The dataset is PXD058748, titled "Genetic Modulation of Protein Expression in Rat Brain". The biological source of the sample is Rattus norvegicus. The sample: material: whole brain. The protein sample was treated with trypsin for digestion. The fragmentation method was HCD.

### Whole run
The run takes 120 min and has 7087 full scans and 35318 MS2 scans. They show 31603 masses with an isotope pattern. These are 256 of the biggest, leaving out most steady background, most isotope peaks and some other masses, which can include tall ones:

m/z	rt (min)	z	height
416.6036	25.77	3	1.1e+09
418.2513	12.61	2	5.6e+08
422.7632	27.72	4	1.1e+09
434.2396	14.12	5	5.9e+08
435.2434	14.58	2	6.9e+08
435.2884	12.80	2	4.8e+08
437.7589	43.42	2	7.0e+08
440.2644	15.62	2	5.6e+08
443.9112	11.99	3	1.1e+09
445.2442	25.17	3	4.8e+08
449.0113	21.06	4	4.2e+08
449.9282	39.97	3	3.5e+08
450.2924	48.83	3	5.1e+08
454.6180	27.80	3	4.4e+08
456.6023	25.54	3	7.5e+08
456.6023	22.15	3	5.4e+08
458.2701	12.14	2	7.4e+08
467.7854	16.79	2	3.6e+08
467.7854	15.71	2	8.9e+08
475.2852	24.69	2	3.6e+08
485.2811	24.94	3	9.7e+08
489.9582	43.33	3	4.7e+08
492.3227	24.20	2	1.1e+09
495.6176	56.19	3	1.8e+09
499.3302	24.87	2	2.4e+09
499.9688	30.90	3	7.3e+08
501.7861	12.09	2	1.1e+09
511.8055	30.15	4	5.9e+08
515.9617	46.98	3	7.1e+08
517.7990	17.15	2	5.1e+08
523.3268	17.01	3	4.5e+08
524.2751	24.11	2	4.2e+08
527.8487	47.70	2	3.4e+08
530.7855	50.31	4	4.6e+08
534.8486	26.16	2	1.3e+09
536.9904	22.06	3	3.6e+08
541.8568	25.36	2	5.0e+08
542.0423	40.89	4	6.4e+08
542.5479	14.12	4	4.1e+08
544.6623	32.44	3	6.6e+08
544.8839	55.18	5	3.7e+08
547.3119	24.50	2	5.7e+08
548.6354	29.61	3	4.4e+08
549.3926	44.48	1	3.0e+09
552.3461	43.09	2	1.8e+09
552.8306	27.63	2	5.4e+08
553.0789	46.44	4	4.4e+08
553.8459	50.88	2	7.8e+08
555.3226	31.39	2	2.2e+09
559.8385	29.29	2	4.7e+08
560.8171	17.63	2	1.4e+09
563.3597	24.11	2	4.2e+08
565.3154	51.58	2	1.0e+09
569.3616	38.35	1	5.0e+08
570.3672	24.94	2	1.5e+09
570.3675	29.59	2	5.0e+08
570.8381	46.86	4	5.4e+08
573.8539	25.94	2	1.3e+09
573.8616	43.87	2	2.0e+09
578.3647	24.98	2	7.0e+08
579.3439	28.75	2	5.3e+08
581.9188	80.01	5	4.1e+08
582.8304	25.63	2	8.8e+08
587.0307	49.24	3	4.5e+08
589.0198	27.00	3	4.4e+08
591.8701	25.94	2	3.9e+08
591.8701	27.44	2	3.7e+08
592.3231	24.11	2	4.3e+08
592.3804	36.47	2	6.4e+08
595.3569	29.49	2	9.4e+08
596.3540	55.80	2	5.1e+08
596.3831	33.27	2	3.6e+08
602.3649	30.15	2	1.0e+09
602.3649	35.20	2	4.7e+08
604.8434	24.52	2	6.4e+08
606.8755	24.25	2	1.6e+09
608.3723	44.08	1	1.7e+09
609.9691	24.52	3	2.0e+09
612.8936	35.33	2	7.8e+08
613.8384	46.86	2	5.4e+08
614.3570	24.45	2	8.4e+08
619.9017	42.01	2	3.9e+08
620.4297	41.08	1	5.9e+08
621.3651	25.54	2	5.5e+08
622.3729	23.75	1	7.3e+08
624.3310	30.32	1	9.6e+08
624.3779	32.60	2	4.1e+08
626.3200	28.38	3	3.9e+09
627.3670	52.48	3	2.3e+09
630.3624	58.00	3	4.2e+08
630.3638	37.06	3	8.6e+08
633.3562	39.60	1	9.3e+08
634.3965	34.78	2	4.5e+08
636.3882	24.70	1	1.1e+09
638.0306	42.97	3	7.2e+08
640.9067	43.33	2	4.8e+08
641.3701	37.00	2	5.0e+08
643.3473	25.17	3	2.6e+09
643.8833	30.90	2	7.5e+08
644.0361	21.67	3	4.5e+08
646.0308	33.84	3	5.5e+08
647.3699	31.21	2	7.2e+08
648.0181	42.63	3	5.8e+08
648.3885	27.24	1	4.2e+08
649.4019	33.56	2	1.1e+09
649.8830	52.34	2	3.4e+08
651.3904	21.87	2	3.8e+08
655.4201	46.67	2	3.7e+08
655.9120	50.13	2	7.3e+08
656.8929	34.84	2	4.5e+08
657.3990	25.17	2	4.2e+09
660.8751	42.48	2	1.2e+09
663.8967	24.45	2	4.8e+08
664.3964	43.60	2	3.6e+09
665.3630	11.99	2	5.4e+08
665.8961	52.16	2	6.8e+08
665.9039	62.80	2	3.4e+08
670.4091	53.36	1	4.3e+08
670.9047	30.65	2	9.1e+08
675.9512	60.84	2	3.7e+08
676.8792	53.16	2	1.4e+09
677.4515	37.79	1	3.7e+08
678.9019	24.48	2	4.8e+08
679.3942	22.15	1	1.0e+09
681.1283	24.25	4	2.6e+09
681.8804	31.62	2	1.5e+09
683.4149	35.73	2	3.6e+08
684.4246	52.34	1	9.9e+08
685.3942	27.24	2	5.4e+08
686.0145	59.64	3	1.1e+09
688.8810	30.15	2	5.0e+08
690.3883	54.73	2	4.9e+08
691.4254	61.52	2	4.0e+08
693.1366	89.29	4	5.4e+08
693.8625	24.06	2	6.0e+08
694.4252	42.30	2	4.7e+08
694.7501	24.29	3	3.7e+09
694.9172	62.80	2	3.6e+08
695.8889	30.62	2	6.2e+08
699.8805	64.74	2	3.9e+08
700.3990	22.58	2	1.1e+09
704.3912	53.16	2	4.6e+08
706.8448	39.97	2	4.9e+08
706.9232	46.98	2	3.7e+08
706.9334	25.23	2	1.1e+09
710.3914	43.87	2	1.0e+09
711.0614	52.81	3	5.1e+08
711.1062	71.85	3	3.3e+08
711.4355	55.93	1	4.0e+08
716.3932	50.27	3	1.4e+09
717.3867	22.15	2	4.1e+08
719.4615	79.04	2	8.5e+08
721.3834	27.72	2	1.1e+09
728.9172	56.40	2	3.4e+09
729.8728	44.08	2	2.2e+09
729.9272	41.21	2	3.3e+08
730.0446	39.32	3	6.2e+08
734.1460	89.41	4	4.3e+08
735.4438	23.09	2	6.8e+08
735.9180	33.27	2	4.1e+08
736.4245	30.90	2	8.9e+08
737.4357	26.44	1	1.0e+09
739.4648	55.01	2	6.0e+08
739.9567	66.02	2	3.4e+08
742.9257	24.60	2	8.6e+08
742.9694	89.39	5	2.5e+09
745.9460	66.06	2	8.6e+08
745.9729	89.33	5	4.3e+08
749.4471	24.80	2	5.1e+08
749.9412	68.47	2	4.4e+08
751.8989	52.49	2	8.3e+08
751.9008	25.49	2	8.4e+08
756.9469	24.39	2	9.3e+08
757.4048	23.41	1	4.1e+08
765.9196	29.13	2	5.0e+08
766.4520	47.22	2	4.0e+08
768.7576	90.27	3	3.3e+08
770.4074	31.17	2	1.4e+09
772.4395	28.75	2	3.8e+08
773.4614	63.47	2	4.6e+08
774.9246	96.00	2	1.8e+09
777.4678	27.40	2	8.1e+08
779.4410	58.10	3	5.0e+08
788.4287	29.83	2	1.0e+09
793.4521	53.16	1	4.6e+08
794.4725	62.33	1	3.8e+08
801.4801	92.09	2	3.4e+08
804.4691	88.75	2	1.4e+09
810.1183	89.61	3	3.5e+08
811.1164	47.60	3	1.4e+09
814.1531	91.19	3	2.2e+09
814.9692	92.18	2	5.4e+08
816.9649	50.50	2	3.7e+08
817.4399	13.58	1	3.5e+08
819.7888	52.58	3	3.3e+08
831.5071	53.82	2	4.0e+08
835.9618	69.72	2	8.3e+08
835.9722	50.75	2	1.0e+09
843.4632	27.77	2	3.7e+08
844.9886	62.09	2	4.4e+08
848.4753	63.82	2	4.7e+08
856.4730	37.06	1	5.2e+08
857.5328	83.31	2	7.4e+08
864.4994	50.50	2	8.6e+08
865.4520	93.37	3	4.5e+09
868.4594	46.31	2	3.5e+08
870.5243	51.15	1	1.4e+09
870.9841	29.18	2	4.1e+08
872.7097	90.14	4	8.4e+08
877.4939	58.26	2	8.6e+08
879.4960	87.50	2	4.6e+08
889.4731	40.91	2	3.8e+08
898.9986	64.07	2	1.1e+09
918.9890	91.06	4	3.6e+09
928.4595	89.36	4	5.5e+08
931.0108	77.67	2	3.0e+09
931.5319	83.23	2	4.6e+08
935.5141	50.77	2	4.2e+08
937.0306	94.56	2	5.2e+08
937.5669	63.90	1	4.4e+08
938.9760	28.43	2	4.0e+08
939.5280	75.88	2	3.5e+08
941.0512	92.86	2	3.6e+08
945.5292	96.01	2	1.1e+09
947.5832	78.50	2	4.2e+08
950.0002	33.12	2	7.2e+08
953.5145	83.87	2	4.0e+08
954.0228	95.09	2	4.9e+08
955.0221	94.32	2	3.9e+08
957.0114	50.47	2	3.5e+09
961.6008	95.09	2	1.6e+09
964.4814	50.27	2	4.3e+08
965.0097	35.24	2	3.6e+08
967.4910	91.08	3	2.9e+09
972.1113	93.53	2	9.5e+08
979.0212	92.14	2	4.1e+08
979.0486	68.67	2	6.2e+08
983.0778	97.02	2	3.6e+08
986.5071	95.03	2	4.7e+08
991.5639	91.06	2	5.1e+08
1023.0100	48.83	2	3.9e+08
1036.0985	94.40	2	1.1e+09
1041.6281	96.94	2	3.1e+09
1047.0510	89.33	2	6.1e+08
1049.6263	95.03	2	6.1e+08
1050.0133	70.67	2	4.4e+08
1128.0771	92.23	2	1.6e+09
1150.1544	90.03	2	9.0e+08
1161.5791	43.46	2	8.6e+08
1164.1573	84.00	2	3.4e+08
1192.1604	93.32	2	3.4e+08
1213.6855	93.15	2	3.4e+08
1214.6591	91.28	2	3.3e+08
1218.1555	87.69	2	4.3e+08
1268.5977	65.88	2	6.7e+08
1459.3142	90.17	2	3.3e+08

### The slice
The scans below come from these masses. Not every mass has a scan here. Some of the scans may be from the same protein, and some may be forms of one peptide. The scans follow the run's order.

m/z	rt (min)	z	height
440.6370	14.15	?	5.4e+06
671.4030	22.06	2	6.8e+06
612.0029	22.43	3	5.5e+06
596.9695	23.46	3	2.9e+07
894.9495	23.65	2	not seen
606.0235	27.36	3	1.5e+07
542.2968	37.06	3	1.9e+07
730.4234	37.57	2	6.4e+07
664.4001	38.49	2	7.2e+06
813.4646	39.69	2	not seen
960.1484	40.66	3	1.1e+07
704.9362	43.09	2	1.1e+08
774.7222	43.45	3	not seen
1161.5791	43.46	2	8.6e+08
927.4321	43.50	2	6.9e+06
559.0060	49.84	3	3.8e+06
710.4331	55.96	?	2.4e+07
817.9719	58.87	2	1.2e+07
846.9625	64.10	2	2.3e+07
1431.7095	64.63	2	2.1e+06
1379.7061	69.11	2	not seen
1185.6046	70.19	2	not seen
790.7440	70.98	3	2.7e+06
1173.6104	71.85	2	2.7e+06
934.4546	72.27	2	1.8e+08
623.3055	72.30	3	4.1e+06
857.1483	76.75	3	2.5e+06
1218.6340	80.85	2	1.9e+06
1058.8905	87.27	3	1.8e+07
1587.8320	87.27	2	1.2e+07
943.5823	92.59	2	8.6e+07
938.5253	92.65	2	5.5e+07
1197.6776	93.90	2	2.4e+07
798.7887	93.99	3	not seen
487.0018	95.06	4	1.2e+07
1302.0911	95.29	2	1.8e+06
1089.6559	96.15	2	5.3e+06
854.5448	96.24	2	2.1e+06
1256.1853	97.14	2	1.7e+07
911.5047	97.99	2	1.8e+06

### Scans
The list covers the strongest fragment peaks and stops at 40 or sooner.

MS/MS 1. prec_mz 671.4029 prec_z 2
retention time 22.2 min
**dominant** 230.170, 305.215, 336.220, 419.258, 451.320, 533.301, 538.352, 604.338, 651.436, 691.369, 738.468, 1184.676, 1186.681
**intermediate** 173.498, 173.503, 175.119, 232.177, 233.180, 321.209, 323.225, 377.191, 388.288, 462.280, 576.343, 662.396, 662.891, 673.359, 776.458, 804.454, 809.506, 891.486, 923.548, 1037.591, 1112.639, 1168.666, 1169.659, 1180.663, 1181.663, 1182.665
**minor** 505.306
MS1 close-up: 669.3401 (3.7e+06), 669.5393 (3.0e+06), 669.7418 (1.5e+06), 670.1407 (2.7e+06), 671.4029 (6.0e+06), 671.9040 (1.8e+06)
What it could be: {"[TMTpro]-NNASLSK[TMTpro]": "99%"}
Peaks accounted for: 451.32 is y(1), 538.35 is y(2), 305.22 is cleaved tag, 691.37 is b(4), 419.26 is b(1), 533.30 is b(2), 738.47 is y(4), 604.34 is b(3), 651.44 is y(3), 804.45 is b(5), 809.51 is y(5), 891.49 is b(6), 662.89 is p-NH3++, 576.34 is a(3), 776.46 is a(5), 923.55 is y(6), 662.40 is p-H2O++, 462.28 is y(6)++, 673.36 is b(4)-H2O, 505.31 is a(2)

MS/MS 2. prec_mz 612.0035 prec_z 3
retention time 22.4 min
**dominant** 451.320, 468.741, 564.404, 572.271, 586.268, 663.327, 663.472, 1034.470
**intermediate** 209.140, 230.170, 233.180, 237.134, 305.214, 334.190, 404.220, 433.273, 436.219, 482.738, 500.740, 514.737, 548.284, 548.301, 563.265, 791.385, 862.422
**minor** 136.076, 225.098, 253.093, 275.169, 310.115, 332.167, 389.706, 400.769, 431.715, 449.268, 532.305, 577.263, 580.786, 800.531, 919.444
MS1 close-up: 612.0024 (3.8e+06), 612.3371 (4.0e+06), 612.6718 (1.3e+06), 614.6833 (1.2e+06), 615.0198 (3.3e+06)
What it could be: {"[TMTpro]-QDDQAGDHVIK[TMTpro]": "99%"}
Peaks accounted for: 564.40 is y(2), 451.32 is y(1), 1034.47 is b(7), 586.27 is b(8)++, 663.33 is b(3), 663.47 is y(3), 433.27 is b(1), 791.39 is b(4), 305.21 is cleaved tag, 209.14 is int. HV-CO, 862.42 is b(5), 548.30 is b(2), 237.13 is int. HV, 225.10 is int. DH-CO, 800.53 is y(4), 400.77 is y(4)++, 253.09 is int. DH, 919.44 is b(6), 310.12 is int. GDH, 577.26 is b(8)-H2O++

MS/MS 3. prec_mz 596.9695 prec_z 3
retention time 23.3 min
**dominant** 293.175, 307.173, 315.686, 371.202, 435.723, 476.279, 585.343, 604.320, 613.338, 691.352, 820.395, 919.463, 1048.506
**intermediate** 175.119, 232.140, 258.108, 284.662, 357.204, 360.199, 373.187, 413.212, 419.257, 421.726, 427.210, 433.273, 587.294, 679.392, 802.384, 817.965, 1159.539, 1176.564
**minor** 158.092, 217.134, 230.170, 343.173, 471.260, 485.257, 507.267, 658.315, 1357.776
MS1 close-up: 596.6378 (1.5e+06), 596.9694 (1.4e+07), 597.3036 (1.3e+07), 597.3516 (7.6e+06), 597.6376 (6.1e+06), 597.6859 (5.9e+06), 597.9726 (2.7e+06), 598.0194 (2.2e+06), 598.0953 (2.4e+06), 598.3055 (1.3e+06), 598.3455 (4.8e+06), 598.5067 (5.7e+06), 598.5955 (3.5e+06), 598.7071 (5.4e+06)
What it could be: {"[TMTpro]-NGHQEVESPFQGR": "99%"}
Peaks accounted for: 371.20 is b(4)++, 476.28 is b(2), 435.72 is b(5)++, 613.34 is b(3), 691.35 is y(6), 820.40 is y(7), 604.32 is y(5), 307.17 is b(3)++, 919.46 is y(8), 585.34 is a(3), 1048.51 is y(9), 175.12 is y(1), 419.26 is b(1), 427.21 is b(5)-NH3++, 373.19 is int. PFQ, 258.11 is int. QE, 1176.56 is y(10), 232.14 is y(2), 587.29 is y(5)-NH3, 1159.54 is y(10)-NH3, 802.38 is y(7)-H2O, 360.20 is y(3), 158.09 is y(1)-NH3, 485.26 is b(6)++, 343.17 is y(3)-NH3, 507.27 is y(4)

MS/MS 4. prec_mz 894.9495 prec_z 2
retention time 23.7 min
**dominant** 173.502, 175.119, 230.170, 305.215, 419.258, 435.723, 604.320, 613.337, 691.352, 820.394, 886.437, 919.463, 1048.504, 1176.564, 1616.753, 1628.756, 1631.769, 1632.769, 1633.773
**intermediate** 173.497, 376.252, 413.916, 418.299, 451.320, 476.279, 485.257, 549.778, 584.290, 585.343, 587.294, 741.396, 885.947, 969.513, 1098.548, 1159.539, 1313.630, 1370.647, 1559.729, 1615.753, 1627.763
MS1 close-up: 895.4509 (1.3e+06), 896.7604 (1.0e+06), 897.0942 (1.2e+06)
The same neutral mass as scan 3, in a different charge state and at about the same time. Recurring here: that scan's b(6)++, y(1), y(5), y(6), y(7), y(8), y(9) and y(10).
What it could be: {"[TMTpro]-NGHQEVESPFQGR": "99%"}
Peaks accounted for: 691.35 is y(6), 919.46 is y(8), 419.26 is b(1), 604.32 is y(5), 613.34 is b(3), 1176.56 is y(10), 820.39 is y(7), 305.22 is cleaved tag, 886.44 is p-NH3++, 1048.50 is y(9), 175.12 is y(1), 741.40 is b(4), 476.28 is b(2), 585.34 is a(3), 1370.65 is y(12), 485.26 is b(6)++, 587.29 is y(5)-NH3, 1098.55 is b(7), 1159.54 is y(10)-NH3, 1313.63 is y(11), 549.78 is b(7)++, 584.29 is b(8)-H2O++, 885.95 is p-H2O++, 969.51 is b(6)

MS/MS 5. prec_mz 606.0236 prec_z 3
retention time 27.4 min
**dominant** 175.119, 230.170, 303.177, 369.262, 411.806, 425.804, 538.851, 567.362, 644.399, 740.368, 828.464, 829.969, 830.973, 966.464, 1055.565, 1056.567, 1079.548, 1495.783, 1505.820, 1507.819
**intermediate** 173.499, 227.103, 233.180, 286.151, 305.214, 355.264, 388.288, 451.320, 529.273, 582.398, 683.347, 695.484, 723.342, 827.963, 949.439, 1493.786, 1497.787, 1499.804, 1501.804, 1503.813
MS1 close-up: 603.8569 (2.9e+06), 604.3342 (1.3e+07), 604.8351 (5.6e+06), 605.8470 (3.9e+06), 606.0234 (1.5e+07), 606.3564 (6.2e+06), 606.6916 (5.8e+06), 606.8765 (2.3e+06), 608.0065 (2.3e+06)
What it could be: {"[TMTpro]-K[TMTpro]LPEGPGPEQR": "99%"}
Peaks accounted for: 740.37 is y(7), 966.46 is y(9), 303.18 is y(2), 369.26 is b(1)++, 425.80 is b(2)++, 175.12 is y(1), 1079.55 is y(10), 538.85 is b(4)++, 644.40 is b(7)++, 567.36 is b(5)++, 683.35 is y(6), 305.21 is cleaved tag, 286.15 is y(2)-NH3, 529.27 is y(4), 723.34 is y(7)-NH3, 227.10 is int. PE, 949.44 is y(9)-NH3

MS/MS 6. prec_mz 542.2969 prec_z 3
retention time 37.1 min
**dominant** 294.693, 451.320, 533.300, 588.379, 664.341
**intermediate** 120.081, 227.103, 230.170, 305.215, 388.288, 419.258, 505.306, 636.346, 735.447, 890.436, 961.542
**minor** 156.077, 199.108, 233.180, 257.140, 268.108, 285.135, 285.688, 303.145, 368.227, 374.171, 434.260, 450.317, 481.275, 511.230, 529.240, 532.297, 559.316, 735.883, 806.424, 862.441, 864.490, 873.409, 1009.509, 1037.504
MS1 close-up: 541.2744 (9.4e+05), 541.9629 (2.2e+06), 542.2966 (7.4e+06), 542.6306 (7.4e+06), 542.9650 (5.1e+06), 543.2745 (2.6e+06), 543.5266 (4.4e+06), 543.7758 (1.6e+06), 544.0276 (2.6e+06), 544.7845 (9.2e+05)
What it could be: {"[TMTpro]-NNMPEFHK[TMTpro]": "99%"}
Peaks accounted for: 533.30 is b(2), 451.32 is y(1), 664.34 is b(3), 294.69 is y(2)++, 588.38 is y(2), 419.26 is b(1), 120.08 is imm(F), 227.10 is int. PE, 636.35 is a(3), 890.44 is b(5), 305.22 is cleaved tag, 505.31 is a(2), 961.54 is y(5), 735.45 is y(3), 368.23 is y(3)++, 285.14 is int. FH, 481.28 is y(5)++, 199.11 is int. PE-CO, 1037.50 is b(6), 257.14 is int. FH-CO, 862.44 is a(5), 374.17 is int. PEF, 1009.51 is a(6), 864.49 is y(4), 873.41 is b(5)-NH3, 511.23 is int. PEFH

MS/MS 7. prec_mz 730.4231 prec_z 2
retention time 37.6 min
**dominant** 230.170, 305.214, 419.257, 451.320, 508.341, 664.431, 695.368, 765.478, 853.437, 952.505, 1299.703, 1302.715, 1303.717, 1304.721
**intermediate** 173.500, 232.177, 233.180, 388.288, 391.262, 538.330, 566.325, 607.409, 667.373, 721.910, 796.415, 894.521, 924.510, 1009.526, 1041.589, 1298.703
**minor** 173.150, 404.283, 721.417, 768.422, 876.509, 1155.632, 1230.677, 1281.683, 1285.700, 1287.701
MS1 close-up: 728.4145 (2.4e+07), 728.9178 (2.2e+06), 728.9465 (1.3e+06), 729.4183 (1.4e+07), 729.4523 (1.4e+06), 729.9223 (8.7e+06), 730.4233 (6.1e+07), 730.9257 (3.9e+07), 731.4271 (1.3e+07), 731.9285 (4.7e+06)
What it could be: {"[TMTpro]-NFETGVGK[TMTpro]": "99%"}
Peaks accounted for: 508.34 is y(2), 419.26 is b(1), 695.37 is b(3), 664.43 is y(4), 765.48 is y(5), 853.44 is b(5), 952.51 is b(6), 305.21 is cleaved tag, 451.32 is y(1), 566.33 is b(2), 796.42 is b(4), 1041.59 is y(7), 538.33 is a(2), 924.51 is a(6), 894.52 is y(6), 607.41 is y(3), 1009.53 is b(7), 391.26 is a(1), 721.91 is p-NH3++, 667.37 is a(3), 721.42 is p-H2O++, 768.42 is a(4), 876.51 is y(6)-H2O

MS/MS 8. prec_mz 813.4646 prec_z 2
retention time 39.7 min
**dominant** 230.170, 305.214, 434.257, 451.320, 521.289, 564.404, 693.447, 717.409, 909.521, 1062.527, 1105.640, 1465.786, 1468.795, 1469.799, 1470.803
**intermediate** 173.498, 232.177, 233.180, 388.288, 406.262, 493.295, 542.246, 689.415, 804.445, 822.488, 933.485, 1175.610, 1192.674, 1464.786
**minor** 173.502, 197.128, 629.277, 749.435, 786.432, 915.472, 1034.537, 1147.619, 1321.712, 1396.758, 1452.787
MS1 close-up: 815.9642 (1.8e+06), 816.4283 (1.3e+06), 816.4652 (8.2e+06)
What it could be: {"[TMTpro]-ESPVSEEIK[TMTpro]": "99%"}
Peaks accounted for: 434.26 is b(1), 451.32 is y(1), 521.29 is b(2), 1062.53 is b(7), 564.40 is y(2), 305.21 is cleaved tag, 909.52 is y(5), 717.41 is b(4), 1105.64 is y(7), 693.45 is y(3), 1175.61 is b(8), 933.49 is b(6), 689.42 is a(4), 1192.67 is y(8), 406.26 is a(1), 822.49 is y(4), 804.45 is b(5), 493.30 is a(2), 542.25 is int. PVSEE, 915.47 is b(6)-H2O, 1147.62 is a(8), 1034.54 is a(7), 786.43 is b(5)-H2O, 197.13 is int. PV

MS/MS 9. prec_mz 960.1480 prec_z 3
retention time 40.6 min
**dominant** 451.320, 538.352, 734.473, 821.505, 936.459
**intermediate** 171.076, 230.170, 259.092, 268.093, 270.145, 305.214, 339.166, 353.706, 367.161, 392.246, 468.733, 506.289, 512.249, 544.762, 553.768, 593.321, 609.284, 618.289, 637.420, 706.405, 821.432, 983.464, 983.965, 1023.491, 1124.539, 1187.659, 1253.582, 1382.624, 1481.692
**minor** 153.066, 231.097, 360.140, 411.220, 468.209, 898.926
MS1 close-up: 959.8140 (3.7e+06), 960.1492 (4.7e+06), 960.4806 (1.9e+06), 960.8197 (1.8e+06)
What it could be: {"[TMTpro]-SNSLDDSTEEVQSM[Oxidation]DVSPVSK[TMTpro]": "90%"}
Peaks accounted for: 821.51 is y(5), 734.47 is y(4), 538.35 is y(2), 936.46 is b(6), 451.32 is y(1), 706.41 is b(4), 821.43 is b(5), 593.32 is b(3), 1382.62 is b(10), 1023.49 is b(7), 259.09 is int. EE, 305.21 is cleaved tag, 1253.58 is b(9), 506.29 is b(2), 392.25 is b(1), 637.42 is y(3), 1481.69 is b(11), 1124.54 is b(8), 360.14 is int. TEE, 231.10 is int. TE

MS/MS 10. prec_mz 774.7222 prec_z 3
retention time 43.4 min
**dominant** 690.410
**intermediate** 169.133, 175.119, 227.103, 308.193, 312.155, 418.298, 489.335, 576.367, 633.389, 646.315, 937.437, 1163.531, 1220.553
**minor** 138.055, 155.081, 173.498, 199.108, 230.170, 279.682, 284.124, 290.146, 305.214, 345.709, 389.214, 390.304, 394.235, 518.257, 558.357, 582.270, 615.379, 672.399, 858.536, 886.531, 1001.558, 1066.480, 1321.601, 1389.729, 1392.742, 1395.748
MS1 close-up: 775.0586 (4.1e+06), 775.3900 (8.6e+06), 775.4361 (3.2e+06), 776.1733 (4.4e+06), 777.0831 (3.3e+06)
What it could be: {"[TMTpro]-LASGGPVDTGPEYQQEVDR": "99%"}
Peaks accounted for: 690.41 is b(5), 175.12 is y(1), 418.30 is b(1), 1163.53 is y(9), 489.34 is b(2), 937.44 is y(7), 227.10 is int. PE, 312.16 is int. PVD, 633.39 is b(4), 576.37 is b(3), 646.32 is y(5), 1220.55 is y(10), 199.11 is int. PE-CO, 305.21 is cleaved tag, 290.15 is y(2), 518.26 is y(4), 390.30 is a(1), 858.54 is a(7), 886.53 is b(7), 389.21 is y(3), 1001.56 is b(8), 1066.48 is y(8), 672.40 is b(5)-H2O, 155.08 is int. GP, 558.36 is b(3)-H2O, 1321.60 is y(11), 284.12 is int. GPE, 582.27 is y(9)++, 615.38 is b(4)-H2O

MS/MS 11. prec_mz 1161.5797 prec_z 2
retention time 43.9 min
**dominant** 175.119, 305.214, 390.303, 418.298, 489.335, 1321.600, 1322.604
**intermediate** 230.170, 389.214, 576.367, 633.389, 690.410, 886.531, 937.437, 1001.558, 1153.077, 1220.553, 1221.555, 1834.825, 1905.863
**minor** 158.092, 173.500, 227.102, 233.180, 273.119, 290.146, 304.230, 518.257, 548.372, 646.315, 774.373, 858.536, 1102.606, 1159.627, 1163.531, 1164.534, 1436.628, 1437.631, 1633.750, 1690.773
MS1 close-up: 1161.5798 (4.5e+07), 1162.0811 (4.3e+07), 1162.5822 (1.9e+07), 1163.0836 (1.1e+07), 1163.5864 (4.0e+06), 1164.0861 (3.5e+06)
The same neutral mass as scan 10, at another charge and at about the same time. Recurring here: that scan's y(2), y(3), y(4), y(5), y(7), y(9), y(10) and y(11).
What it could be: {"[TMTpro]-LASGGPVDTGPEYQQEVDR": "99%"}
Peaks accounted for: 418.30 is b(1), 175.12 is y(1), 1322.60 is y(11) isotope, 489.34 is b(2), 390.30 is a(1), 1321.60 is y(11), 305.21 is cleaved tag, 690.41 is b(5), 576.37 is b(3), 1001.56 is b(8), 633.39 is b(4), 937.44 is y(7), 1221.56 is y(10) isotope, 389.21 is y(3), 1153.08 is p-NH3++, 886.53 is b(7), 1220.55 is y(10), 1437.63 is y(12) isotope, 646.32 is y(5), 858.54 is a(7), 1164.53 is y(9) isotope, 227.10 is int. PE, 290.15 is y(2), 774.37 is y(6), 1102.61 is b(9), 518.26 is y(4), 1163.53 is y(9), 158.09 is y(1)-NH3, 273.12 is y(2)-NH3, 548.37 is a(3), 1159.63 is b(10), 1436.63 is y(12)

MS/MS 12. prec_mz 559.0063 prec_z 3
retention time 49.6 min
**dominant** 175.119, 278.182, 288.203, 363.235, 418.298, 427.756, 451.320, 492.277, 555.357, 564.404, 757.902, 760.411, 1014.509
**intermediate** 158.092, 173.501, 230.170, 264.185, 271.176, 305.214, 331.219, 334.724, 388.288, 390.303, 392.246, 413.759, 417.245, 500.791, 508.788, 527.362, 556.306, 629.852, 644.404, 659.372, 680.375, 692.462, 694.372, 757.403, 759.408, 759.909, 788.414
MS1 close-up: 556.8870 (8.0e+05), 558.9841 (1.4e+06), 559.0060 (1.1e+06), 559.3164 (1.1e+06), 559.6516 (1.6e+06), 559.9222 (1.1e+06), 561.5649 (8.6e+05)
What it could be: {"[TMTpro]-IHLGEEQLK[TMTpro]": "99%"}
Peaks accounted for: 418.30 is b(1), 451.32 is y(1), 278.18 is b(2)++, 555.36 is b(2), 564.40 is y(2), 427.76 is b(5)++, 363.24 is b(4)++, 492.28 is b(6)++, 305.21 is cleaved tag, 390.30 is a(1), 556.31 is b(7)++, 334.72 is b(3)++, 527.36 is a(2), 692.46 is y(3)
Probably mixed in: [TMTpro]-SLRPEEIEELR [z=3] - 175.12 is y(1), 288.20 is y(2), 417.25 is y(3), 659.37 is y(5), 788.41 is y(6), 1014.51 is y(8)

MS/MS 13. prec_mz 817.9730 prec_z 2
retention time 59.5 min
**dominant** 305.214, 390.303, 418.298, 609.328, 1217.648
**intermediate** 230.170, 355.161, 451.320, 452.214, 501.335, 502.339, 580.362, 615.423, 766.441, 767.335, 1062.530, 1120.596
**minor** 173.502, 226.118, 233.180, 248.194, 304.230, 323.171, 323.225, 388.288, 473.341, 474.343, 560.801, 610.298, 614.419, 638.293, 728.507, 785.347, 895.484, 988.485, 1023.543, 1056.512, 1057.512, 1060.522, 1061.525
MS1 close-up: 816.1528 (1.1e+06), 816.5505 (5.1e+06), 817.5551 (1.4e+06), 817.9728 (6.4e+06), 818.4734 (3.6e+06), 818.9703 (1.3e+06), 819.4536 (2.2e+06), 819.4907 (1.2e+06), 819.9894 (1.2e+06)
What it could be: {"[TMTpro]-LPPQEWEK[TMTpro]": "99%"}
Peaks accounted for: 418.30 is b(1), 390.30 is a(1), 1217.65 is y(7), 305.21 is cleaved tag, 609.33 is y(7)++, 451.32 is y(1), 580.36 is y(2), 766.44 is y(3), 452.21 is int. PPQE, 1120.60 is y(6), 767.34 is int. PPQEWE, 355.16 is int. PQE, 560.80 is y(6)++, 895.48 is y(4), 323.17 is int. PPQ, 638.29 is int. PPQEW, 226.12 is int. PQ, 1023.54 is y(5)

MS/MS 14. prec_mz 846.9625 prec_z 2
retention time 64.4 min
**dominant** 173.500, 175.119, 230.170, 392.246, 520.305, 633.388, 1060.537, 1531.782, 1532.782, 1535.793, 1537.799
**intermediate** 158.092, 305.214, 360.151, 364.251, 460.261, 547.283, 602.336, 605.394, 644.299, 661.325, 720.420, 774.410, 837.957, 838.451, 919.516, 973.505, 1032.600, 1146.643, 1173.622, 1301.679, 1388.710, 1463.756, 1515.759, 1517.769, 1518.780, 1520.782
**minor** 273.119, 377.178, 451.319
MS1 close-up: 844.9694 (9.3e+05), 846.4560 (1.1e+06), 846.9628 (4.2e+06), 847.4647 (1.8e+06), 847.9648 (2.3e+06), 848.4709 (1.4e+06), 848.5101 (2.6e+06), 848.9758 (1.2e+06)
What it could be: {"[TMTpro]-SQLSQALNGLSDR": "99%"}
Peaks accounted for: 175.12 is y(1), 520.31 is b(2), 1060.54 is y(10), 392.25 is b(1), 633.39 is b(3), 919.52 is b(6), 838.45 is p-NH3++, 547.28 is y(5), 1173.62 is y(11), 1301.68 is y(12), 305.21 is cleaved tag, 661.33 is y(6), 720.42 is b(4), 605.39 is a(3), 158.09 is y(1)-NH3, 644.30 is y(6)-NH3, 360.15 is y(3)-NH3, 837.96 is p-H2O++, 774.41 is y(7), 1032.60 is b(7), 973.51 is y(9), 364.25 is a(1), 1146.64 is b(8), 377.18 is y(3), 273.12 is y(2)-NH3

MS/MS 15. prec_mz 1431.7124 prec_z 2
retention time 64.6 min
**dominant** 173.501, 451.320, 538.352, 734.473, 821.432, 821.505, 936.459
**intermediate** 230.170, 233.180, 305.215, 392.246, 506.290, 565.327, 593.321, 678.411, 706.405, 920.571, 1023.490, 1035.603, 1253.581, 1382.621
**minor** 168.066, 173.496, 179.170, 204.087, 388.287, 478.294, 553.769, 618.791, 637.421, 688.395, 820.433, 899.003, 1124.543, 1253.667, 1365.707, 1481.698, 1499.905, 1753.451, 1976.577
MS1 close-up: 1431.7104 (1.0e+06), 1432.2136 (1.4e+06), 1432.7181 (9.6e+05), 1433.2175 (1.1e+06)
Compared with scan 9, the neutral mass is about 16.01 Da lighter. The peaks in common include that scan's b(9), b(10), b(11), y(1), y(2), y(3), y(4) and y(5).
What it could be: {"[TMTpro]-SNSLDDSTEEVQSMDVSPVSK[TMTpro]": "99%"}
Peaks accounted for: 734.47 is y(4), 538.35 is y(2), 451.32 is y(1), 821.51 is y(5), 821.43 is b(5), 936.46 is b(6), 593.32 is b(3), 392.25 is b(1), 1382.62 is b(10), 920.57 is y(6), 305.22 is cleaved tag, 706.41 is b(4), 1035.60 is y(7), 565.33 is a(3), 506.29 is b(2), 1253.58 is b(9), 678.41 is a(4), 1023.49 is b(7), 1481.70 is b(11), 1253.67 is y(9), 637.42 is y(3), 1124.54 is b(8), 478.29 is a(2), 688.40 is b(4)-H2O

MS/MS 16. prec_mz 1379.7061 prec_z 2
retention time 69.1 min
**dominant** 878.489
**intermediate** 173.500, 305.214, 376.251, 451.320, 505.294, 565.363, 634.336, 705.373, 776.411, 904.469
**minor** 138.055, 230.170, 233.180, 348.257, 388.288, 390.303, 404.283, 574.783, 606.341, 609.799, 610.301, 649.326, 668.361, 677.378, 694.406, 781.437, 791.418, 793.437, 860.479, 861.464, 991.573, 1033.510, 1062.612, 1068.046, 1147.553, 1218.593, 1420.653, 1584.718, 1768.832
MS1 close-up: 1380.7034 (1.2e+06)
What it could be: {"[TMTpro]-AEEAAQENASDYLAIPSENK[TMTpro]": "99%"}
Peaks accounted for: 878.49 is y(5), 451.32 is y(1), 634.34 is b(3), 776.41 is b(5), 705.37 is b(4), 376.25 is b(1), 565.36 is y(2), 505.29 is b(2), 305.21 is cleaved tag, 904.47 is b(6), 1033.51 is b(7), 694.41 is y(3), 991.57 is y(6), 1147.55 is b(8), 348.26 is a(1), 860.48 is y(5)-H2O, 606.34 is a(3), 861.46 is y(5)-NH3, 1420.65 is b(11), 781.44 is y(4), 1218.59 is b(9), 1062.61 is y(7), 677.38 is y(3)-NH3

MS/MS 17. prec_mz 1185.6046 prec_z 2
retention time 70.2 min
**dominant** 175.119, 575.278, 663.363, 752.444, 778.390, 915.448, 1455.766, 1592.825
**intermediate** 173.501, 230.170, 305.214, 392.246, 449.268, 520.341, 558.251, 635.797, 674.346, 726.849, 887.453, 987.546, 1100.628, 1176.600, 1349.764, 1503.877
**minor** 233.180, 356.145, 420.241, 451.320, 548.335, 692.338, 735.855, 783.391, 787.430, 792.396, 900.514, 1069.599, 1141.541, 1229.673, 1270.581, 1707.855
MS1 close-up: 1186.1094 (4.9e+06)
What it could be: {"[TMTpro]-SGVDDHPEELSLLVPTSDR": "99%"}
Peaks accounted for: 778.39 is b(5), 575.28 is y(5), 1455.77 is y(13), 175.12 is y(1), 915.45 is b(6), 1592.83 is y(14), 663.36 is b(4), 674.35 is y(6), 726.85 is b(11)-H2O++, 887.45 is a(6), 987.55 is y(9), 392.25 is b(1), 449.27 is b(2), 1100.63 is y(10), 558.25 is y(5)-NH3, 305.21 is cleaved tag, 635.80 is b(9)++, 1176.60 is p-H2O++, 520.34 is a(3), 783.39 is b(12)-H2O++, 787.43 is y(7), 900.51 is y(8), 548.34 is b(3), 735.86 is b(11)++, 1707.86 is y(15), 1229.67 is y(11), 792.40 is b(12)++, 1141.54 is b(8), 692.34 is b(10)++, 356.15 is int. PEE, 1270.58 is b(9)

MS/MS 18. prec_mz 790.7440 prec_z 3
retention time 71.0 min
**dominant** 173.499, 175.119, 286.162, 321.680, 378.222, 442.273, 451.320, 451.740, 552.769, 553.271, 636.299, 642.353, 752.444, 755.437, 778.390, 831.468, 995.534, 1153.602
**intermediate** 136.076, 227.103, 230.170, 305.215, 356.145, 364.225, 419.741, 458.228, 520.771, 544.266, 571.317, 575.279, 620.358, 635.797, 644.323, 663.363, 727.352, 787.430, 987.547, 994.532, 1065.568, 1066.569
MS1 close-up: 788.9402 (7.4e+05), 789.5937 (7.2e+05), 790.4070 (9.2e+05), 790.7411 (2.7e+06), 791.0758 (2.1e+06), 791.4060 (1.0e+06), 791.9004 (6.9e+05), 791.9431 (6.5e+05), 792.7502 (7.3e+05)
Same neutral mass as scan 17, at another charge. Recurring here: that scan's b(4), b(5), b(9)++, y(1), y(5), y(7) and y(9).
What it could be: {"[TMTpro]-SGVDDHPEELSLLVPTSDR": "90%"}
Peaks accounted for: 175.12 is y(1), 778.39 is b(5), 636.30 is b(9)++ isotope, 575.28 is y(5), 305.22 is cleaved tag, 635.80 is b(9)++, 787.43 is y(7), 987.55 is y(9), 458.23 is b(6)++, 663.36 is b(4)
Probably mixed in: [TMTpro]-HEALM[Oxidation]SDLSAYGSSIQALR [z=3] - 571.32 is b(2), 642.35 is b(3), 755.44 is b(4), 831.47 is y(8), 994.53 is y(9), 1065.57 is y(10)

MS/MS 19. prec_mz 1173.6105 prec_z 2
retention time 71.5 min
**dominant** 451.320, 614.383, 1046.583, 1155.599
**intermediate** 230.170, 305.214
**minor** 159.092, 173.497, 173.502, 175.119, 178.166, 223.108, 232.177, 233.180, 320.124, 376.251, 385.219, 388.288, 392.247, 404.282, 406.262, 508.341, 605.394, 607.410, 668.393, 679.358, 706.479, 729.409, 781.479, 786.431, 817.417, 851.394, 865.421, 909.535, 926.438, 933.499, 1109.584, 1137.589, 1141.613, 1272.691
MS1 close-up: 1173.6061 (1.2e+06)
What it could be: {"[TMTpro]-SATDADM[Oxidation]ANSGWLVVGK[TMTpro]": "90%"}
Peaks accounted for: 451.32 is y(1), 305.21 is cleaved tag, 508.34 is y(2), 865.42 is b(6), 607.41 is y(3), 679.36 is b(4), 706.48 is y(4), 1141.61 is p-CH4SO++, 159.09 is imm(W), 392.25 is b(1)

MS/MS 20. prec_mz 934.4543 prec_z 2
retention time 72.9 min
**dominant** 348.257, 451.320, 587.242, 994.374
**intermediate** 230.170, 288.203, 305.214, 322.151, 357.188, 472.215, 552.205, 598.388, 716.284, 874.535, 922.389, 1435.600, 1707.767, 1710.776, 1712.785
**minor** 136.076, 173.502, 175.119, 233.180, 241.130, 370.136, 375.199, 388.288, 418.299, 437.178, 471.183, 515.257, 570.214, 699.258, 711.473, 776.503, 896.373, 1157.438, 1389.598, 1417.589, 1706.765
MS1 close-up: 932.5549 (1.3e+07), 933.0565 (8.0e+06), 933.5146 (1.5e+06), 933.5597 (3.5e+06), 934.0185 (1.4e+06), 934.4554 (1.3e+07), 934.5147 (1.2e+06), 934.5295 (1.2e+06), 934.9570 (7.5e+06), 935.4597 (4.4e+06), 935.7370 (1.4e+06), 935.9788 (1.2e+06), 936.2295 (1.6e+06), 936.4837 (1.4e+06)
What it could be: {"[Acetyl]-GTRDDEYDYLFK[TMTpro]": "99%"}
Peaks accounted for: 994.37 is b(8), 587.24 is b(5), 451.32 is y(1), 598.39 is y(2), 874.54 is y(4), 472.22 is b(4), 305.21 is cleaved tag, 716.28 is b(6), 357.19 is b(3), 1157.44 is b(9), 699.26 is b(6)-NH3, 1389.60 is a(11), 711.47 is y(3), 136.08 is imm(Y), 570.21 is b(5)-NH3, 1417.59 is b(11)

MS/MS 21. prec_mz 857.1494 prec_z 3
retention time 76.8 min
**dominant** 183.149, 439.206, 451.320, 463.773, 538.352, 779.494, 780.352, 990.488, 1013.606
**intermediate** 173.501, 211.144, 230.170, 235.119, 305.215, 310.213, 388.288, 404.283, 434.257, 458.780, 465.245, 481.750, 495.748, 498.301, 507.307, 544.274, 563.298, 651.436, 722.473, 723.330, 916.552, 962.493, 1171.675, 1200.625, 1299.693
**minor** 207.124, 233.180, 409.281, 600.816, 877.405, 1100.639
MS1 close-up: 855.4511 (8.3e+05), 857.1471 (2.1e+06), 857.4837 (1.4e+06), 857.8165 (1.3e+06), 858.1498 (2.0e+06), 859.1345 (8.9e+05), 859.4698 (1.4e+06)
What it could be: {"[TMTpro]-EEC[Carbamidomethyl]GPLPIVVASPHGALSK[TMTpro]": "99%"}
Peaks accounted for: 990.49 is b(6), 779.49 is y(5), 183.15 is int. PL-CO, 780.35 is b(4), 451.32 is y(1), 1013.61 is y(7), 538.35 is y(2), 310.21 is int. PIV, 235.12 is int. PH, 211.14 is int. PL, 458.78 is y(6)++, 962.49 is a(6), 651.44 is y(3), 434.26 is b(1), 916.55 is y(6), 1200.63 is b(8), 305.22 is cleaved tag, 507.31 is y(7)++, 723.33 is b(3), 1171.68 is y(9), 722.47 is y(4), 563.30 is b(2), 1299.69 is b(9), 498.30 is y(7)-H2O++, 1100.64 is y(8), 877.41 is b(5), 207.12 is int. PH-CO, 409.28 is int. PIVV

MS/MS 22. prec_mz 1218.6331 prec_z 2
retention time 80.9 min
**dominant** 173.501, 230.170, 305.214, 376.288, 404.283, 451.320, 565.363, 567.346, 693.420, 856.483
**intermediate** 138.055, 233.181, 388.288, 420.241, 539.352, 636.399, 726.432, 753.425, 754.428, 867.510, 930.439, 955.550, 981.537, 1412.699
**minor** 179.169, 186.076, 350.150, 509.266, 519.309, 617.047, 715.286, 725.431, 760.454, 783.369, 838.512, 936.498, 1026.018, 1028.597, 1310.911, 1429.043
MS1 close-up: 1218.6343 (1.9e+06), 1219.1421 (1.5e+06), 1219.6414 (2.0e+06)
What it could be: {"[TMTpro]-VYWIDGENEAVYGANK[TMTpro]": "99%"}
Peaks accounted for: 404.28 is b(1), 305.21 is cleaved tag, 567.35 is b(2), 376.29 is a(1), 451.32 is y(1), 693.42 is y(4), 856.48 is y(5), 565.36 is y(2), 753.43 is b(3), 981.54 is b(5), 636.40 is y(3), 539.35 is a(2), 955.55 is y(6), 725.43 is a(3), 350.15 is int. YW

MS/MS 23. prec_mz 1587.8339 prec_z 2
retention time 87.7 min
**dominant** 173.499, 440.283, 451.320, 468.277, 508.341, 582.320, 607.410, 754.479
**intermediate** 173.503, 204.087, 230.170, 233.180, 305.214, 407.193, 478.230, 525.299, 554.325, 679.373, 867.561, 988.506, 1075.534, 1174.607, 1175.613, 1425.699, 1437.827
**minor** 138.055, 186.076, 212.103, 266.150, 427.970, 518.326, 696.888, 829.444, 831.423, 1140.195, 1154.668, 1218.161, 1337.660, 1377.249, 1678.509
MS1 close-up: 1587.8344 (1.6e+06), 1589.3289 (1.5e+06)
What it could be: {"[TMTpro]-YGGPPPDSVYSGQQPSVGTEIFVGK[TMTpro]": "99%"}
Peaks accounted for: 582.32 is b(3), 508.34 is y(2), 468.28 is b(1), 607.41 is y(3), 754.48 is y(4), 451.32 is y(1), 440.28 is a(1), 988.51 is b(7), 305.21 is cleaved tag, 525.30 is b(2), 407.19 is int. PPPD, 679.37 is b(4), 1437.83 is y(11), 867.56 is y(5), 1175.61 is b(9) isotope, 1075.53 is b(8), 1174.61 is b(9), 554.33 is a(3), 1154.67 is y(8), 1337.66 is b(10), 212.10 is int. GGP

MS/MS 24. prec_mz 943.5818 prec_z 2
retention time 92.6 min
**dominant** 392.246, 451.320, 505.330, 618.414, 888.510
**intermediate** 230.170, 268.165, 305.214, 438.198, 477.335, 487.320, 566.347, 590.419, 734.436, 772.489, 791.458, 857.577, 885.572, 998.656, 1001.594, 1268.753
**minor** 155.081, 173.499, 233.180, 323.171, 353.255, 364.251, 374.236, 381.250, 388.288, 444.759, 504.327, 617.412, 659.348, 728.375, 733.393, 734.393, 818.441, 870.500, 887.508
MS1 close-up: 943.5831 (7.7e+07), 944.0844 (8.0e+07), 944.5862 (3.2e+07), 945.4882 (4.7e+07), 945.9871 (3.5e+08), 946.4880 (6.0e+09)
What it could be: {"[TMTpro]-SLLPGLLPGPADK[TMTpro]": "99%"}
Peaks accounted for: 888.51 is y(6), 618.41 is b(3), 505.33 is b(2), 451.32 is y(1), 392.25 is b(1), 885.57 is b(6), 734.44 is y(4), 590.42 is a(3), 998.66 is b(7), 1268.75 is y(10), 477.34 is a(2), 772.49 is b(5), 268.17 is int. LPG, 791.46 is y(5), 305.21 is cleaved tag, 566.35 is y(2), 438.20 is int. PGPAD, 487.32 is b(2)-H2O, 1001.59 is y(7), 857.58 is a(6), 381.25 is int. LLPG, 444.76 is y(6)++, 155.08 is int. PG, 364.25 is a(1), 870.50 is y(6)-H2O, 323.17 is int. PGPA

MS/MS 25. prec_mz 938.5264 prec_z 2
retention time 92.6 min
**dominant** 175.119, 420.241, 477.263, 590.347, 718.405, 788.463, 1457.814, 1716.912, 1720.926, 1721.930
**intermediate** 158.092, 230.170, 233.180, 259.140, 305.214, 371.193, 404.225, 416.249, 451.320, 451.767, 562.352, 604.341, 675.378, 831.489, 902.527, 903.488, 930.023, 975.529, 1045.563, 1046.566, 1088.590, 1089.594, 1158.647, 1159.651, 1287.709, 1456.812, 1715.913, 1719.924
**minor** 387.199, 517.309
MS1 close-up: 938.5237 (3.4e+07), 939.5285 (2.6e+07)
What it could be: {"[TMTpro]-DGLQLAADIASLQTR": "99%"}
Peaks accounted for: 788.46 is y(7), 420.24 is b(1), 718.41 is b(4), 175.12 is y(1), 590.35 is b(3), 477.26 is b(2), 562.35 is a(3), 1046.57 is y(10) isotope, 305.21 is cleaved tag, 1089.59 is b(8) isotope, 1456.81 is y(14), 1045.56 is y(10), 1088.59 is b(8), 831.49 is b(5), 902.53 is b(6), 675.38 is y(6), 1158.65 is y(11), 259.14 is y(2)-NH3, 604.34 is y(5), 371.19 is int. LAAD, 158.09 is y(1)-NH3, 404.23 is y(3), 903.49 is y(8), 517.31 is y(4), 387.20 is y(3)-NH3

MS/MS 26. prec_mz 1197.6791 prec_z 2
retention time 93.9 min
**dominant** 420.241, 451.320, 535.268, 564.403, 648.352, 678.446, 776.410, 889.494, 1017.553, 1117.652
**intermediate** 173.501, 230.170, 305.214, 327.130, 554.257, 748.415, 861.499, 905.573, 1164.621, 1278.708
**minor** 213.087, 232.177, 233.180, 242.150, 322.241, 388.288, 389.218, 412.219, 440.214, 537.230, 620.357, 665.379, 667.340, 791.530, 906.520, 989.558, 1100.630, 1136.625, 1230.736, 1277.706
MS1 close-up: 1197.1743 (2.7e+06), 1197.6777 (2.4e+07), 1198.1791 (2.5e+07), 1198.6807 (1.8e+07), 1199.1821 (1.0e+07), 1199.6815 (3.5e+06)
What it could be: {"[TMTpro]-DDIQIQFLPDNINIK[TMTpro]": "99%"}
Peaks accounted for: 535.27 is b(2), 776.41 is b(4), 451.32 is y(1), 1017.55 is b(6), 648.35 is b(3), 678.45 is y(3), 889.49 is b(5), 1117.65 is y(7), 420.24 is b(1), 564.40 is y(2), 1164.62 is b(7), 305.21 is cleaved tag, 327.13 is int. PDN, 748.42 is a(4), 905.57 is y(5), 554.26 is int. PDNIN, 861.50 is a(5), 440.21 is int. LPDN, 667.34 is int. PDNINI, 1277.71 is b(8), 791.53 is y(4), 620.36 is a(3), 242.15 is int. IQ, 1136.63 is a(7), 213.09 is int. PD, 1230.74 is y(8), 1100.63 is y(7)-NH3, 989.56 is a(6), 389.22 is int. IQF

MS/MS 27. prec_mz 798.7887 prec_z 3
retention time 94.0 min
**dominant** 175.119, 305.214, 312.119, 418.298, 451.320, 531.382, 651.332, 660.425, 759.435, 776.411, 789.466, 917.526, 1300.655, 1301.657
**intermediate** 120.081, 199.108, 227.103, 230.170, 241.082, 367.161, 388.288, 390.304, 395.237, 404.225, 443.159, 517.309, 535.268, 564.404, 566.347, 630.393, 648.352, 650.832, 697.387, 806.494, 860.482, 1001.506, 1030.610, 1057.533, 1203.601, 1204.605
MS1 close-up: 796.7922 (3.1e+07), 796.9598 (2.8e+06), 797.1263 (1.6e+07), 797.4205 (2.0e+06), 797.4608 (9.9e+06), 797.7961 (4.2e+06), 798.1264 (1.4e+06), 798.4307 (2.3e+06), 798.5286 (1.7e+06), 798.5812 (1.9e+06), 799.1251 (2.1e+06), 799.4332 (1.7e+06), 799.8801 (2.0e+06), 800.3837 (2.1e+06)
The same neutral mass as scan 26, at another charge and at about the same time. The peaks in common include scan 26's b(2), b(3), b(4), y(1) and y(2).
What it could be: {"[TMTpro]-DDIQIQFLPDNINIK[TMTpro]": "90%"}
Peaks accounted for: 451.32 is y(1), 776.41 is b(4), 305.21 is cleaved tag, 564.40 is y(2), 535.27 is b(2), 648.35 is b(3), 120.08 is imm(F)

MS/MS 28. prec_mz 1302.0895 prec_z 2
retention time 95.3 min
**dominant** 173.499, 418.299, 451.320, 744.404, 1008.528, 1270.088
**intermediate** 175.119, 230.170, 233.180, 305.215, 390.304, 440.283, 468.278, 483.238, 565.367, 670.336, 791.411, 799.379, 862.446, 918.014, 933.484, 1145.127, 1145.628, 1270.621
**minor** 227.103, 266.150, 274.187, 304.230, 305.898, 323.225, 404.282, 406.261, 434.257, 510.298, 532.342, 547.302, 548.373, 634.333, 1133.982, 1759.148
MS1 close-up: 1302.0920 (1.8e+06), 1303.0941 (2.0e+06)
What it could be: {"[TMTpro]-YSDETGNM[Oxidation]DFDNFISC[Carbamidomethyl]LVR": "99%"}
Peaks accounted for: 1008.53 is y(8), 1270.09 is p-CH4SO++, 305.22 is cleaved tag, 175.12 is y(1), 468.28 is b(1), 670.34 is b(3), 1270.62 is y(10), 440.28 is a(1), 799.38 is b(4), 547.30 is y(4), 634.33 is y(5), 274.19 is y(2)

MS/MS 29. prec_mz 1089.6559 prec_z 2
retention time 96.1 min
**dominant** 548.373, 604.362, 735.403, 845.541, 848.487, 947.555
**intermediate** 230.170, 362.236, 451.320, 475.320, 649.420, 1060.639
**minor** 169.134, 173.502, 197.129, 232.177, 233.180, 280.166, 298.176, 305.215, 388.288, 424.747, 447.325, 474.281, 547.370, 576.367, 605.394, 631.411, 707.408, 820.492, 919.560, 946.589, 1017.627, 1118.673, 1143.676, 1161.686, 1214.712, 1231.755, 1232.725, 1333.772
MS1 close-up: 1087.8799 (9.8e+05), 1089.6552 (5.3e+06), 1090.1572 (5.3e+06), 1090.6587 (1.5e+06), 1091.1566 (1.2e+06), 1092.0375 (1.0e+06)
What it could be: {"[TMTpro]-GLEMLVLTATPVTPK[TMTpro]": "99%"}
Peaks accounted for: 548.37 is y(2), 848.49 is b(5), 947.56 is b(6), 735.40 is b(4), 604.36 is b(3), 845.54 is y(5), 649.42 is y(3), 1060.64 is b(7), 451.32 is y(1), 475.32 is b(2), 362.24 is b(1), 305.22 is cleaved tag, 1161.69 is b(8), 1214.71 is b(9)-H2O, 820.49 is a(5), 1143.68 is b(8)-H2O, 946.59 is y(6), 1333.77 is b(10), 298.18 is int. TPV, 576.37 is a(3), 447.33 is a(2), 707.41 is a(4), 919.56 is a(6), 1118.67 is y(8), 631.41 is y(3)-H2O, 1017.63 is y(7), 197.13 is int. PV, 280.17 is int. TPV-H2O, 1231.76 is y(9), 1232.73 is b(9), 169.13 is int. PV-CO

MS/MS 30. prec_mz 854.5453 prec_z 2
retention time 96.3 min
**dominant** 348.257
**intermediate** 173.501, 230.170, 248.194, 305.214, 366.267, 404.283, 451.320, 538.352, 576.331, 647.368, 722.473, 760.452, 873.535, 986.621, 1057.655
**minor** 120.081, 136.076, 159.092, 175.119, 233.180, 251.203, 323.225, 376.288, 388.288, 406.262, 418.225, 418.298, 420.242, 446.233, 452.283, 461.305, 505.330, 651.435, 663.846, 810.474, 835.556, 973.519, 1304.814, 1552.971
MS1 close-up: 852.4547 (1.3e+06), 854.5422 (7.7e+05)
What it could be: {"[TMTpro]-VGDALLLAISK[TMTpro]": "99%"}
Peaks accounted for: 451.32 is y(1), 305.21 is cleaved tag, 576.33 is b(3), 873.54 is b(6), 760.45 is b(5), 647.37 is b(4), 538.35 is y(2), 722.47 is y(4), 404.28 is b(1), 986.62 is b(7), 1057.66 is b(8), 376.29 is a(1), 835.56 is y(5), 651.44 is y(3), 461.31 is b(2), 1304.81 is y(10)

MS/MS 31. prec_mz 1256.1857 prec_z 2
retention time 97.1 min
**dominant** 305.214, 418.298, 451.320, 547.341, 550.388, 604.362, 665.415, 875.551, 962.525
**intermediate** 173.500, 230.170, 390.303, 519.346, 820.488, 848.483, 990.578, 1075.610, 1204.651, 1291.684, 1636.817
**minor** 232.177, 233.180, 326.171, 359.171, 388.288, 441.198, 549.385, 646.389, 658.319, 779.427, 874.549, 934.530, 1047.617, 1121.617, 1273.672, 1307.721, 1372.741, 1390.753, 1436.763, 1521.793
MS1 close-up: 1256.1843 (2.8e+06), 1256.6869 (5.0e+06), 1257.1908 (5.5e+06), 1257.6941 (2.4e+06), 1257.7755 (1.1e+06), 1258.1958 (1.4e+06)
What it could be: {"[TMTpro]-LEGPFNIESVMDPIDVK[TMTpro]": "99%"}
Peaks accounted for: 875.55 is y(5), 451.32 is y(1), 550.39 is y(2), 418.30 is b(1), 547.34 is b(2), 665.42 is y(3), 962.53 is b(6), 305.21 is cleaved tag, 604.36 is b(3), 390.30 is a(1), 848.48 is b(5), 1075.61 is b(7), 990.58 is y(6), 1204.65 is b(8), 1636.82 is b(12), 820.49 is a(5), 1291.68 is b(9), 519.35 is a(2), 359.17 is int. PFN, 326.17 is int. DPI, 1372.74 is b(10)-H2O, 1121.62 is y(7), 1273.67 is b(9)-H2O, 934.53 is a(6), 1307.72 is y(9), 1390.75 is b(10), 441.20 is int. DPID, 1047.62 is a(7), 1436.76 is y(10), 1521.79 is b(11)

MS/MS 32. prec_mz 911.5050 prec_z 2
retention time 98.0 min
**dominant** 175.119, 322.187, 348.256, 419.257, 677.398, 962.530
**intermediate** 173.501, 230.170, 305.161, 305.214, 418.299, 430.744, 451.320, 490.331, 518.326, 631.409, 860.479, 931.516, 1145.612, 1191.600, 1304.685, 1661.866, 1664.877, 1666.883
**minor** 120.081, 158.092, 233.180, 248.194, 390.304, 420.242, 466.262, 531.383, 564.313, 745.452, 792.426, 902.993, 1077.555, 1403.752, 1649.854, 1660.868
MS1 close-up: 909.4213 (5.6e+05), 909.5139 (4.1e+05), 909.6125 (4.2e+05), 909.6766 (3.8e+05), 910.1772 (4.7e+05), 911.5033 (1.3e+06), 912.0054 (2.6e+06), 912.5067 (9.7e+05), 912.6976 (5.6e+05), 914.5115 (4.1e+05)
What it could be: {"[TMTpro]-NVLNDAVDLLEFR": "99%"}
Peaks accounted for: 677.40 is y(5), 322.19 is y(2), 962.53 is y(8), 419.26 is b(1), 175.12 is y(1), 518.33 is b(2), 1145.61 is b(8), 631.41 is b(3), 305.21 is cleaved tag, 860.48 is b(5), 490.33 is a(2), 931.52 is b(6), 1304.69 is y(11), 1191.60 is y(10), 305.16 is y(2)-NH3, 792.43 is y(6), 158.09 is y(1)-NH3, 120.08 is imm(F), 1403.75 is y(12), 1077.56 is y(9), 745.45 is b(4), 564.31 is y(4), 902.99 is p-NH3++

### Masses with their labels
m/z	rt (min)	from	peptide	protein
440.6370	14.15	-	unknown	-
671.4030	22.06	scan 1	[TMTpro]-NNASLSK[TMTpro]	Gigyf2
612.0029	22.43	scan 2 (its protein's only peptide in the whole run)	[TMTpro]-QDDQAGDHVIK[TMTpro]	Eif2ak4 (rests on one peptide)
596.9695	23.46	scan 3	[TMTpro]-NGHQEVESPFQGR	Scn3b
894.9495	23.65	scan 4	[TMTpro]-NGHQEVESPFQGR	Scn3b
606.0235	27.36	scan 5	[TMTpro]-K[TMTpro]LPEGPGPEQR	Arhgef11
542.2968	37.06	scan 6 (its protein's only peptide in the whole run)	[TMTpro]-NNMPEFHK[TMTpro]	Cfap418 (rests on one peptide)
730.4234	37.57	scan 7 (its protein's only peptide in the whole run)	[TMTpro]-NFETGVGK[TMTpro]	Cpt2 (rests on one peptide)
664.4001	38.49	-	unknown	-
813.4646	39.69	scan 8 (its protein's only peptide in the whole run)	[TMTpro]-ESPVSEEIK[TMTpro]	Gpr155 (rests on one peptide)
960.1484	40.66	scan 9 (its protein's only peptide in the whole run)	[TMTpro]-SNSLDDSTEEVQSM[Oxidation]DVSPVSK[TMTpro]	Map7d2 (rests on one peptide)
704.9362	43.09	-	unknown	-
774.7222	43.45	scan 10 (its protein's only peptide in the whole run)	[TMTpro]-LASGGPVDTGPEYQQEVDR	Atp5pf (rests on one peptide)
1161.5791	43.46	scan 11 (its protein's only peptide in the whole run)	[TMTpro]-LASGGPVDTGPEYQQEVDR	Atp5pf (rests on one peptide)
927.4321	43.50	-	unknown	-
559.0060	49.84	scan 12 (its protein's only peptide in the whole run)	[TMTpro]-IHLGEEQLK[TMTpro]	Shroom2 (rests on one peptide)
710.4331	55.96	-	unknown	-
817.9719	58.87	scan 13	[TMTpro]-LPPQEWEK[TMTpro]	Alg2
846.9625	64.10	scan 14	[TMTpro]-SQLSQALNGLSDR	Trim9
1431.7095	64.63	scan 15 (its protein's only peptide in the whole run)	[TMTpro]-SNSLDDSTEEVQSMDVSPVSK[TMTpro]	Map7d2 (rests on one peptide)
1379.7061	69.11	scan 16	[TMTpro]-AEEAAQENASDYLAIPSENK[TMTpro]	Scn3b
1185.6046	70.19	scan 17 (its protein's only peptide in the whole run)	[TMTpro]-SGVDDHPEELSLLVPTSDR	Dbndd2 (rests on one peptide)
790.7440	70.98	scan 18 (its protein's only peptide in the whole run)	[TMTpro]-SGVDDHPEELSLLVPTSDR	Dbndd2 (rests on one peptide)
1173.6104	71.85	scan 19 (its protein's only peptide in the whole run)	[TMTpro]-SATDADM[Oxidation]ANSGWLVVGK[TMTpro]	Gbf1 (rests on one peptide)
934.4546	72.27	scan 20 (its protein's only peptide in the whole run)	[Acetyl]-GTRDDEYDYLFK[TMTpro]	Rab11a (or a close relative) (rests on one peptide)
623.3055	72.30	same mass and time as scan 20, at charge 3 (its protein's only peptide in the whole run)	[Acetyl]-GTRDDEYDYLFK[TMTpro]	Rab11a (or a close relative) (rests on one peptide)
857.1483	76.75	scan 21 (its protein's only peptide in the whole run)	[TMTpro]-EEC[Carbamidomethyl]GPLPIVVASPHGALSK[TMTpro]	Mrps5 (rests on one peptide)
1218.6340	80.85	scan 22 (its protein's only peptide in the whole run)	[TMTpro]-VYWIDGENEAVYGANK[TMTpro]	Vldlr (rests on one peptide)
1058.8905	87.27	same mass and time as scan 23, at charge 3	[TMTpro]-YGGPPPDSVYSGQQPSVGTEIFVGK[TMTpro]	Syncrip
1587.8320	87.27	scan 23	[TMTpro]-YGGPPPDSVYSGQQPSVGTEIFVGK[TMTpro]	Syncrip
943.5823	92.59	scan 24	[TMTpro]-SLLPGLLPGPADK[TMTpro]	Edc4
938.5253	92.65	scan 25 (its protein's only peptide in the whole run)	[TMTpro]-DGLQLAADIASLQTR	Ccdc115 (rests on one peptide)
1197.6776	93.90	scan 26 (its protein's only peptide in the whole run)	[TMTpro]-DDIQIQFLPDNINIK[TMTpro]	Nudcd1 (rests on one peptide)
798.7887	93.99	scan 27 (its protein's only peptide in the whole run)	[TMTpro]-DDIQIQFLPDNINIK[TMTpro]	Nudcd1 (rests on one peptide)
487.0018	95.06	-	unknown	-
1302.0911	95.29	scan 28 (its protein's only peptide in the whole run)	[TMTpro]-YSDETGNM[Oxidation]DFDNFISC[Carbamidomethyl]LVR	Capns1 (rests on one peptide)
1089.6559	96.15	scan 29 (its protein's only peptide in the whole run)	[TMTpro]-GLEMLVLTATPVTPK[TMTpro]	Fbxo41 (rests on one peptide)
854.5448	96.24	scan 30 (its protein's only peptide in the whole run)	[TMTpro]-VGDALLLAISK[TMTpro]	Trpc7 (rests on one peptide)
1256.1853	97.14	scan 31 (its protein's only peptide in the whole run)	[TMTpro]-LEGPFNIESVMDPIDVK[TMTpro]	Gpc4 (rests on one peptide)
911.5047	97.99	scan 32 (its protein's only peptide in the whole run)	[TMTpro]-NVLNDAVDLLEFR	Ift80 (rests on one peptide)

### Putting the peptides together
- Scans 3, 4 and 16: 2 peptides of Sodium channel regulatory subunit beta-3 (Scn3b, Q9JK00). These scans cover residues 79-91 and 187-206 of its 215 residues.